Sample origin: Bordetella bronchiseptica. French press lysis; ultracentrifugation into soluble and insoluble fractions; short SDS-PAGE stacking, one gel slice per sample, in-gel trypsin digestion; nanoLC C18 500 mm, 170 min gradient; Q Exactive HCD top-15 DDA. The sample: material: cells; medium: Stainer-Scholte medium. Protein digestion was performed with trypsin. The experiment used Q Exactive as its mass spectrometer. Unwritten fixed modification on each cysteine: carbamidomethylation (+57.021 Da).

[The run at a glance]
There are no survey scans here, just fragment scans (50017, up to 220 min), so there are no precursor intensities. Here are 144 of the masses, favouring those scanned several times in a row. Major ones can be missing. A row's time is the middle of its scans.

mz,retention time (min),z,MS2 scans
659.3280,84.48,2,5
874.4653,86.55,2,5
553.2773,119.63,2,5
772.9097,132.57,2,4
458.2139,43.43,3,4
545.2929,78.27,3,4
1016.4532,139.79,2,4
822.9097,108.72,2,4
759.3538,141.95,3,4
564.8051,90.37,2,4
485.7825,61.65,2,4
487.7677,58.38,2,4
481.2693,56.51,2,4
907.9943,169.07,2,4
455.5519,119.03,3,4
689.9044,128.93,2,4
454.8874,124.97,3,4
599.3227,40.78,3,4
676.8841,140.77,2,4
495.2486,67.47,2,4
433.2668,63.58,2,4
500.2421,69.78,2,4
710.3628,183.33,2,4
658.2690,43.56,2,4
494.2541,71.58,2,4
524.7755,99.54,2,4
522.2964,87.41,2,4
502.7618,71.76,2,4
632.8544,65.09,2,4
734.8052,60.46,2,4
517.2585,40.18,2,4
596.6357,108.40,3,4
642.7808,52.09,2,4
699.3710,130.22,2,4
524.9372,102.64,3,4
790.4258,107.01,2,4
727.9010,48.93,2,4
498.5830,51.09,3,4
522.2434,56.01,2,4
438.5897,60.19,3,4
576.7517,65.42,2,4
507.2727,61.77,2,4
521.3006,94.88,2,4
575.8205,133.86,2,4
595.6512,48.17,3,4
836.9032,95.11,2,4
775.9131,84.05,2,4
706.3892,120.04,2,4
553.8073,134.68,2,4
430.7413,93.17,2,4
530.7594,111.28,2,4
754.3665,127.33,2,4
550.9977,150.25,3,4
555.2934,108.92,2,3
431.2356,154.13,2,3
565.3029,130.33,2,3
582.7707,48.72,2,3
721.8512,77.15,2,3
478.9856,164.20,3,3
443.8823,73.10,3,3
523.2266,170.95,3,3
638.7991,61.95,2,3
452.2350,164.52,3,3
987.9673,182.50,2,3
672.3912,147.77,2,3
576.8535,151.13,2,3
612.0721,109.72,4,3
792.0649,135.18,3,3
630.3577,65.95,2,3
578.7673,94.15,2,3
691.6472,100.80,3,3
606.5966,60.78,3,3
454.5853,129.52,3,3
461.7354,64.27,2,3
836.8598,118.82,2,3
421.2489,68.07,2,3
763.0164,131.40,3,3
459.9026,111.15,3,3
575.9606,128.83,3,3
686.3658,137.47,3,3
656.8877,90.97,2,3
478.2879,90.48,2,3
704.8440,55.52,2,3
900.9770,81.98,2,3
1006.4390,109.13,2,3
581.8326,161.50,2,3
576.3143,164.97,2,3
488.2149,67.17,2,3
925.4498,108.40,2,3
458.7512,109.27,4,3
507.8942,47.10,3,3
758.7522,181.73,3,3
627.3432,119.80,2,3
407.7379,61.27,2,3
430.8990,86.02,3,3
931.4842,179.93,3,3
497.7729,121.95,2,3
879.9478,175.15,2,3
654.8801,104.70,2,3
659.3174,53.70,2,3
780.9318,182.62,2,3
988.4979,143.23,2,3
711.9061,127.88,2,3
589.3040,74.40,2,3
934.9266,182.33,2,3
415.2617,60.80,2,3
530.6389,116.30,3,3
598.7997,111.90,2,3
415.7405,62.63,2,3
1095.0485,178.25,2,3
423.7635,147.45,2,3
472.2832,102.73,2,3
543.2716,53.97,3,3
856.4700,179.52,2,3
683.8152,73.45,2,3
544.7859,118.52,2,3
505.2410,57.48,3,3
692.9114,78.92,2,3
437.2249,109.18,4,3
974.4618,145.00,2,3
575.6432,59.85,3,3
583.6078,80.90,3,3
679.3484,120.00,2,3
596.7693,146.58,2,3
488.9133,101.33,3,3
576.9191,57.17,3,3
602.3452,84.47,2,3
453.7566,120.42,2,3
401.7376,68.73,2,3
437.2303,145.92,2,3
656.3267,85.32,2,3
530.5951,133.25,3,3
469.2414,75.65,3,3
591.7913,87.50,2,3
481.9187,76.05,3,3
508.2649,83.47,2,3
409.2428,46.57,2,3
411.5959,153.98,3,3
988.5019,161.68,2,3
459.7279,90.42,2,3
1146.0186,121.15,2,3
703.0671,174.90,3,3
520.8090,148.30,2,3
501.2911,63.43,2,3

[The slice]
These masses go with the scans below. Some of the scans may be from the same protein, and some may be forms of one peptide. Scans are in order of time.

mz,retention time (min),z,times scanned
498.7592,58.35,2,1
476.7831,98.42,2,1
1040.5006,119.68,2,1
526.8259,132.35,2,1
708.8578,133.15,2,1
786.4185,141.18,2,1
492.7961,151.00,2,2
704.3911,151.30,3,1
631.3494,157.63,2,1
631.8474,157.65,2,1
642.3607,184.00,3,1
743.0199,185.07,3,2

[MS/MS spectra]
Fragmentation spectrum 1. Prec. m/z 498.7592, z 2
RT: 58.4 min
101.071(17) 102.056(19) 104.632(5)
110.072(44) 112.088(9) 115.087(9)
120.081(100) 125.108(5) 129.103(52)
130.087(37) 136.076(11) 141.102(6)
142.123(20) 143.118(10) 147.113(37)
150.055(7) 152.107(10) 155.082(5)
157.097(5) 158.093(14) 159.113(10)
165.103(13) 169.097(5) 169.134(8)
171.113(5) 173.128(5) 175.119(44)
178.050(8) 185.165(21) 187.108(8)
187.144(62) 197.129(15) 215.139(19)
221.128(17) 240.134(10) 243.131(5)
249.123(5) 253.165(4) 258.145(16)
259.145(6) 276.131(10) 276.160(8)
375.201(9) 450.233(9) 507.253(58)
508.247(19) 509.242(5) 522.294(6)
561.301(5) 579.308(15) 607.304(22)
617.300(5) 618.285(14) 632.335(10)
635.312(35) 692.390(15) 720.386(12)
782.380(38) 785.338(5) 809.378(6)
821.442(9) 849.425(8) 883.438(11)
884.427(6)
Proposed peptides:
1. LTFQGSSTR (confidence 99%)
Peak assignments: 101.071 is Q immonium, 112.088 is R-NH3 immonium, 120.081 is F immonium, 158.093 is y1-NH3, 175.119 is y1, 187.144 is a2, 197.129 is b2-H2O, 215.139 is b2, 221.128 is internal TF-CO, 249.123 is internal TF, 450.233 is y4, 507.253 is y5, 617.300 is b6-NH3, 618.285 is y6-NH3, 635.312 is y6, 782.380 is y7

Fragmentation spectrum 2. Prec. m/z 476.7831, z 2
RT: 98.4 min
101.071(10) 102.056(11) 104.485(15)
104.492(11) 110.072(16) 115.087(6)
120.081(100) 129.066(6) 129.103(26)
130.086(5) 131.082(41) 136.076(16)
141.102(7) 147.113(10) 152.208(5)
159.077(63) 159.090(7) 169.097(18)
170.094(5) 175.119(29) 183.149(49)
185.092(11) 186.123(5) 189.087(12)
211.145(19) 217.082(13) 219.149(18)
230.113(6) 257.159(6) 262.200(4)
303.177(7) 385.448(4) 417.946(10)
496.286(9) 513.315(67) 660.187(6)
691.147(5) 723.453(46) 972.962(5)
Proposed peptides:
1. SAAPLPLGAR (confidence 99%)
Peak assignments: 131.082 is a2, 159.077 is b2, 175.119 is y1, 230.113 is b3, 257.159 is y5^2+, 303.177 is y3, 496.286 is y5-NH3, 513.315 is y5, 723.453 is y7

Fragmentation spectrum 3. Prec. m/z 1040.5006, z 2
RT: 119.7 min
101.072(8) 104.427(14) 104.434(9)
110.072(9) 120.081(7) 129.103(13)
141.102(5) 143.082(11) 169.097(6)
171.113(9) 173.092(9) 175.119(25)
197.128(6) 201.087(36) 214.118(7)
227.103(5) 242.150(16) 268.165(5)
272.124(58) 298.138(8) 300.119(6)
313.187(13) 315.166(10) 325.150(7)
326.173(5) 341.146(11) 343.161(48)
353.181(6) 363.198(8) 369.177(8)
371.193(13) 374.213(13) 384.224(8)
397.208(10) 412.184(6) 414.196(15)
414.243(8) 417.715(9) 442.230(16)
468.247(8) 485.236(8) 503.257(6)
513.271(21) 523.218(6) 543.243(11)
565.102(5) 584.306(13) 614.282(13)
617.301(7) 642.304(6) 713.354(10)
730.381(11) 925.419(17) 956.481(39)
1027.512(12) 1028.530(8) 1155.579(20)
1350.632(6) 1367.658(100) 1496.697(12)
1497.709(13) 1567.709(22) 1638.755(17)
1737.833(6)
Proposed peptides:
1. AEAAVAAEPDQAPELNEAQR (confidence 99%)
Peak assignments: 101.072 is Q immonium, 141.102 is internal AP-CO, 143.082 is internal AA, 169.097 is internal AP, 171.113 is internal AV, 173.092 is a2, 175.119 is y1, 201.087 is b2, 227.103 is internal EP, 242.150 is internal AAV, 272.124 is b3, 298.138 is internal AEP, 313.187 is internal AAVA, 315.166 is a4, 325.150 is b4-H2O, 341.146 is internal PDQ, 343.161 is b4, 369.177 is internal AAEP, 371.193 is internal EAAV, 374.213 is y3, 412.184 is internal PDQA, 442.230 is b5, 503.257 is y4, 513.271 is b6, 584.306 is b7, 617.301 is y5, 713.354 is b8, 730.381 is y6, 925.419 is b10, 956.481 is y8, 1027.512 is y9, 1155.579 is y10, 1350.632 is b14, 1367.658 is y12, 1496.697 is y13, 1497.709 is y13 isotope, 1567.709 is y14, 1638.755 is y15, 1737.833 is y16

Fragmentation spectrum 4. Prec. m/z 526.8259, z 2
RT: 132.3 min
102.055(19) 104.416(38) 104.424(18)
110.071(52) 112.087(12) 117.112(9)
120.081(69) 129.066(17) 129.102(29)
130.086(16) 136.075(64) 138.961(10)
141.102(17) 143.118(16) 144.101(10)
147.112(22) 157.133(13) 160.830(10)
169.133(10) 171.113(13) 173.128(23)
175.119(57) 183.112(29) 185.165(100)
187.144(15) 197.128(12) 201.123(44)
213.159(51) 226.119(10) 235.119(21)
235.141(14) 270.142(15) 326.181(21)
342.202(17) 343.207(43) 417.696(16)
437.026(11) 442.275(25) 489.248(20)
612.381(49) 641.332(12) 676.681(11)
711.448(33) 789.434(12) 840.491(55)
Proposed peptides:
1. LVEVGIVPAR (confidence 99%)
Peak assignments: 102.055 is E immonium, 112.087 is R-NH3 immonium, 175.119 is y1, 185.165 is a2, 213.159 is b2, 326.181 is y3-NH3, 342.202 is b3, 343.207 is y3, 442.275 is y4, 612.381 is y6, 711.448 is y7, 840.491 is y8

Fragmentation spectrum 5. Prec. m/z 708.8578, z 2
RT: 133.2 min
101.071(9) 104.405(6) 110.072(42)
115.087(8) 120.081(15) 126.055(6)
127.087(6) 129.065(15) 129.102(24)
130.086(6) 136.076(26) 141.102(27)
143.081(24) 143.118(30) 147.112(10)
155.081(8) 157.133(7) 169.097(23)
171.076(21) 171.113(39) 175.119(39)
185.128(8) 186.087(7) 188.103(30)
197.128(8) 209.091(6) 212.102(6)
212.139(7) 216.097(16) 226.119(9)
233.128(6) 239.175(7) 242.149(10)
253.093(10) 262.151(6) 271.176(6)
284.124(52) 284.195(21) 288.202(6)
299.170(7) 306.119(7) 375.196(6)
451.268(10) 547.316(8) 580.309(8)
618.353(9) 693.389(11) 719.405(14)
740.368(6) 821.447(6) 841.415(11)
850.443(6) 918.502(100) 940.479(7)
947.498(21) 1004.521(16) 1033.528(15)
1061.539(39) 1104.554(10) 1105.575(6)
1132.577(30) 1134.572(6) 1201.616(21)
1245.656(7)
Proposed peptides:
1. NTPADPQLEYLR (confidence 99%)
Peak assignments: 101.071 is Q immonium, 136.076 is Y immonium, 175.119 is y1, 188.103 is a2, 216.097 is b2, 271.176 is y2-NH3, 284.124 is internal PAD, 288.202 is y2, 451.268 is y3, 580.309 is y4, 693.389 is y5, 821.447 is y6, 918.502 is y7, 1033.528 is y8, 1104.554 is y9, 1201.616 is y10
Probable second peptide in the scan: AVIAGGPMTATAISR, charge 2, m/z 708.39; its peaks: 171.113 is b2, 262.151 is y2, 284.195 is b3, 547.316 is y5, 618.353 is y6, 719.405 is y7, 850.443 is y8, 947.498 is y9, 1004.521 is y10, 1061.539 is y11, 1132.577 is y12, 1245.656 is y13

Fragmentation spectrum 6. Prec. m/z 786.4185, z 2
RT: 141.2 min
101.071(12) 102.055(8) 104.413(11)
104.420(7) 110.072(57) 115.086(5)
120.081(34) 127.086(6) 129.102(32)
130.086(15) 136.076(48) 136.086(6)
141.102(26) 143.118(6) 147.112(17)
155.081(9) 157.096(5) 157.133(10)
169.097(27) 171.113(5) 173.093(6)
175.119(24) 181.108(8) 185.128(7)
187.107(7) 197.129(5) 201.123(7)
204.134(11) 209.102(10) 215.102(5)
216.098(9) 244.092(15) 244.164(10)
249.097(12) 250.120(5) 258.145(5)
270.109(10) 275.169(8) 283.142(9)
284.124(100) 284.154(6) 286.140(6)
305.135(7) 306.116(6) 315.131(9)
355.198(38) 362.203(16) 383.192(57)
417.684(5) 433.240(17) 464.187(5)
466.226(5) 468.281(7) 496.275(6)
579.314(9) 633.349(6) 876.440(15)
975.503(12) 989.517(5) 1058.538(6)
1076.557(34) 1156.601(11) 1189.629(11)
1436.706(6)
Proposed peptides:
1. PADVITVNESLASAGK (confidence 99%)
Peak assignments: 102.055 is E immonium, 129.102 is y1-H2O, 130.086 is y1-NH3, 141.102 is a2, 147.112 is y1, 157.133 is internal LA-CO, 169.097 is b2, 185.128 is internal LA, 187.107 is y2-NH3, 201.123 is internal TV, 204.134 is y2, 215.102 is internal DV, 216.098 is internal SAG, 244.092 is internal NE, 258.145 is y3-NH3, 275.169 is y3, 284.124 is b3, 286.140 is internal ADV, 355.198 is a4, 362.203 is y4, 383.192 is b4, 433.240 is y5, 468.281 is a5, 496.275 is b5, 579.314 is b6-H2O, 633.349 is y7, 876.440 is y9, 975.503 is y10, 1058.538 is y11-H2O, 1076.557 is y11, 1189.629 is y12

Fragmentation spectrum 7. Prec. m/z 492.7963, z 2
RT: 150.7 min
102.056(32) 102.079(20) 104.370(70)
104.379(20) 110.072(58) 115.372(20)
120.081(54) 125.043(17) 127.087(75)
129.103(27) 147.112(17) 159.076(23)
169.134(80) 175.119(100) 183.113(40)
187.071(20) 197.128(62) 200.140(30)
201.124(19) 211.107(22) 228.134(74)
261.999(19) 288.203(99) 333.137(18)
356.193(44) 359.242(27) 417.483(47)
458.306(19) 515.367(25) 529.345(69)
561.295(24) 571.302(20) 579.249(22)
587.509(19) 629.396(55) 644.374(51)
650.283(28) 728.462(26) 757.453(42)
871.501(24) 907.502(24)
Proposed peptides:
1. LNLDAVIAR (confidence 99%)
Peak assignments: 175.119 is y1, 200.140 is a2, 211.107 is b2-NH3, 228.134 is b2, 359.242 is y3, 458.306 is y4, 529.345 is y5, 644.374 is y6, 757.453 is y7, 871.501 is y8

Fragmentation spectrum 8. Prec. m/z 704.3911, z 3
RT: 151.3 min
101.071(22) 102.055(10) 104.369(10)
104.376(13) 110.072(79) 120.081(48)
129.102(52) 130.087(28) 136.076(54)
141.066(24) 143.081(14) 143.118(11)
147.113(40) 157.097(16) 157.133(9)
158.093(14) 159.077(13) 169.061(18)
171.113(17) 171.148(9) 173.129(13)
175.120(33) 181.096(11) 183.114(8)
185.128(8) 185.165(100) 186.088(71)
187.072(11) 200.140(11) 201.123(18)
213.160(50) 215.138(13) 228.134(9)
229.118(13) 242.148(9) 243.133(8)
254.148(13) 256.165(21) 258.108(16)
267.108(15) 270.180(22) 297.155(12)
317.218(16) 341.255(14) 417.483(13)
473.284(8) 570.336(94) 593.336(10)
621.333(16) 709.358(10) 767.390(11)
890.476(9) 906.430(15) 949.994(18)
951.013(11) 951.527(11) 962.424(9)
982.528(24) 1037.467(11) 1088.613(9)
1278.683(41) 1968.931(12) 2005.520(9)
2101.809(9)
Proposed peptides:
1. LVGVVVEHPAQPSIDPAQVR (confidence 90%)
Peak assignments: 101.071 is Q immonium, 102.055 is E immonium, 110.072 is H immonium, 158.093 is y1-NH3, 175.120 is y1, 185.165 is a2, 213.160 is b2, 256.165 is internal VGV, 270.180 is b3, 297.155 is internal PAQ, 473.284 is y4, 570.336 is y5, 949.994 is y18^2+, 982.528 is y9, 1278.683 is y12

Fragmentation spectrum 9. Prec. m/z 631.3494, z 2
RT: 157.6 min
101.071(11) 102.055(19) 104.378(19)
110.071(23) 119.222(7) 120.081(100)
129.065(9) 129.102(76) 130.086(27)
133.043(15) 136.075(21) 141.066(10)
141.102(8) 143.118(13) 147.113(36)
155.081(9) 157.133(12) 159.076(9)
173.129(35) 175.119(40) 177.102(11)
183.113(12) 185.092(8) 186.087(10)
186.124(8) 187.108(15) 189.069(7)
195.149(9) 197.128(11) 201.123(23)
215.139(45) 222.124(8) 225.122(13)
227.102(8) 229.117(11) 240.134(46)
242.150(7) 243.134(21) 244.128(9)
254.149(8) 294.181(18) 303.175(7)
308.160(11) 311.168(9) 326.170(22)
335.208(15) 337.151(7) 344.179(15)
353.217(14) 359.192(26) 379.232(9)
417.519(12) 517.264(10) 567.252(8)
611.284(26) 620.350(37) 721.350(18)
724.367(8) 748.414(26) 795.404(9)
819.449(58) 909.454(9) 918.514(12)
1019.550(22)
Proposed peptides:
1. ELTVAQGFLQR (confidence 99%)
Peak assignments: 101.071 is Q immonium, 102.055 is a1, 120.081 is F immonium, 175.119 is y1, 215.139 is a2, 225.122 is b2-H2O, 243.134 is b2, 303.175 is y2, 326.170 is b3-H2O, 344.179 is b3, 620.350 is y5, 748.414 is y6, 819.449 is y7, 918.514 is y8, 1019.550 is y9

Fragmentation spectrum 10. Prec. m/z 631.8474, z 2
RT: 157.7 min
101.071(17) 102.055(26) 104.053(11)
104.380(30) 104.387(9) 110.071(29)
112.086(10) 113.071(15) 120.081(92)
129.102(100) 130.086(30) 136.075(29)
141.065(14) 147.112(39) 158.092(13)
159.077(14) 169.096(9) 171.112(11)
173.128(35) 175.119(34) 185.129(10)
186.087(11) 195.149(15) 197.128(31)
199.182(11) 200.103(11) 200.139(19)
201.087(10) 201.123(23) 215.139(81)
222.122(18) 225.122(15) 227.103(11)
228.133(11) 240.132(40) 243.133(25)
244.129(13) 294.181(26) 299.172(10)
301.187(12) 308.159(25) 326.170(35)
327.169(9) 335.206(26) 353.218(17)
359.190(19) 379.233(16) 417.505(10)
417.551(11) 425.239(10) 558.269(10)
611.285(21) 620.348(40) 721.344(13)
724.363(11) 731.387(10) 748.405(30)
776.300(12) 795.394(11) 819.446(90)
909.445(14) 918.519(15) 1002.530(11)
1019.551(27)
Proposed peptides:
1. ELTVAQGFLQR at M+1 (confidence 99%)
Peak assignments: 101.071 is Q immonium, 102.055 is a1, 112.086 is R-NH3 immonium, 120.081 is F immonium, 158.092 is y1-NH3, 175.119 is y1, 215.139 is a2, 225.122 is b2-H2O, 243.133 is b2, 299.172 is internal VAQ, 326.170 is b3-H2O, 425.239 is b4-H2O, 620.348 is y5, 731.387 is y6-NH3, 748.405 is y6, 819.446 is y7, 918.519 is y8, 1002.530 is y9-NH3, 1019.551 is y9

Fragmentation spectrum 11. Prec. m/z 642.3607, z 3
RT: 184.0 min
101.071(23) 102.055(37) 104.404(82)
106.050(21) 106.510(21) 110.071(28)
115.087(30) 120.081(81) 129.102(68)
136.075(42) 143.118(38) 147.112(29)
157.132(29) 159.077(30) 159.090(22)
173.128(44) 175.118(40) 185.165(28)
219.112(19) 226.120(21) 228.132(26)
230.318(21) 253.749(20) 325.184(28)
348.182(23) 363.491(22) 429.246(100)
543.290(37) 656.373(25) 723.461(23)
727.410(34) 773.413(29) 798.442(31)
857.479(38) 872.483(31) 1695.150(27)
Proposed peptides:
1. KLVSIADEISAAALNPQGK (confidence 90%)
Peak assignments: 101.071 is Q immonium, 102.055 is E immonium, 129.102 is y1-H2O, 147.112 is y1, 429.246 is y4, 543.290 is y5, 656.373 is y6, 727.410 is y7, 798.442 is y8

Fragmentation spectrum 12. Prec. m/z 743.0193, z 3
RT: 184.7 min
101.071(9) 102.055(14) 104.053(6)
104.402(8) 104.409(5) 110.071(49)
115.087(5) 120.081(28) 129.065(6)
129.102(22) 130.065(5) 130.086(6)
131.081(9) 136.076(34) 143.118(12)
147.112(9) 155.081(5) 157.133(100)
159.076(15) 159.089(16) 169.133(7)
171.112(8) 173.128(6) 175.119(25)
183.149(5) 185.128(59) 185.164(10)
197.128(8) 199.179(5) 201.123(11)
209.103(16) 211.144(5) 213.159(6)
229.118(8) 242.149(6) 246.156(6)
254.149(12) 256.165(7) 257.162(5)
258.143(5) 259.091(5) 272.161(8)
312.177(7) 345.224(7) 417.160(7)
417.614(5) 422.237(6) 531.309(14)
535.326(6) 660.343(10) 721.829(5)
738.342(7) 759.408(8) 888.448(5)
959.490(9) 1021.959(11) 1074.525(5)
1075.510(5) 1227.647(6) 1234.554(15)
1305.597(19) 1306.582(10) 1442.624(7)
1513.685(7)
Proposed peptides:
1. ALSAEELAHACDAEVEWVAR (confidence 99%)
Peak assignments: 102.055 is E immonium, 110.071 is H immonium, 131.081 is internal SA-CO, 143.118 is internal VA-CO, 157.133 is a2, 159.076 is internal SA, 159.089 is W immonium, 171.112 is internal VA, 173.128 is internal LS-CO, 175.119 is y1, 185.128 is b2, 201.123 is internal LS, 209.103 is internal AH, 229.118 is internal EV, 246.156 is y2, 254.149 is b3-H2O, 259.091 is internal EE, 272.161 is b3, 345.224 is y3, 417.160 is internal SAEE, 531.309 is y4, 660.343 is y5, 721.829 is y12^2+, 759.408 is y6, 888.448 is y7, 959.490 is y8, 1021.959 is y18^2+, 1074.525 is y9, 1234.554 is y10, 1305.597 is y11, 1442.624 is y12, 1513.685 is y13

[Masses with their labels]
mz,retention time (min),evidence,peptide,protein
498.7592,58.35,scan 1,LTFQGSSTR,dnaB
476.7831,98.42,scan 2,SAAPLPLGAR,priA
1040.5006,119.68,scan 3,AEAAVAAEPDQAPELNEAQR,priA
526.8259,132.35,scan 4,LVEVGIVPAR,MerR HTH family regulatory protein (A0ABR4R7T9)
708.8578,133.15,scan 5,NTPADPQLEYLR,dnaB
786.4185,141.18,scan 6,PADVITVNESLASAGK,dnaB
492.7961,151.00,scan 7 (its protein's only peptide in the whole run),LNLDAVIAR,ahpD (rests on one peptide)
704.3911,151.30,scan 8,LVGVVVEHPAQPSIDPAQVR,priA
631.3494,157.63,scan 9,ELTVAQGFLQR,priA
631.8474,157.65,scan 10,ELTVAQGFLQR at M+1,priA
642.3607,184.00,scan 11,KLVSIADEISAAALNPQGK,dnaB
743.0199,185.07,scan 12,ALSAEELAHACDAEVEWVAR,MerR HTH family regulatory protein (A0ABR4R7T9)

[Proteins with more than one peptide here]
- Scans 1, 5, 6 and 11: 4 peptides of Replicative DNA helicase (dnaB, A0ABR4RDK3). These scans cover residues 2-13, 69-84, 122-140 and 439-447 of its 457 residues.
- Scans 2, 3, 8, 9 and 10: 4 peptides of Replication restart protein PriA (priA, A0ABR4RLB5). These scans cover residues 37-46, 56-75, 144-163 and 612-622 of its 700 residues.
- Scans 4 and 12: 2 peptides of MerR HTH family regulatory protein (L490_1162, A0ABR4R7T9). These scans cover residues 17-46 of its 105 residues.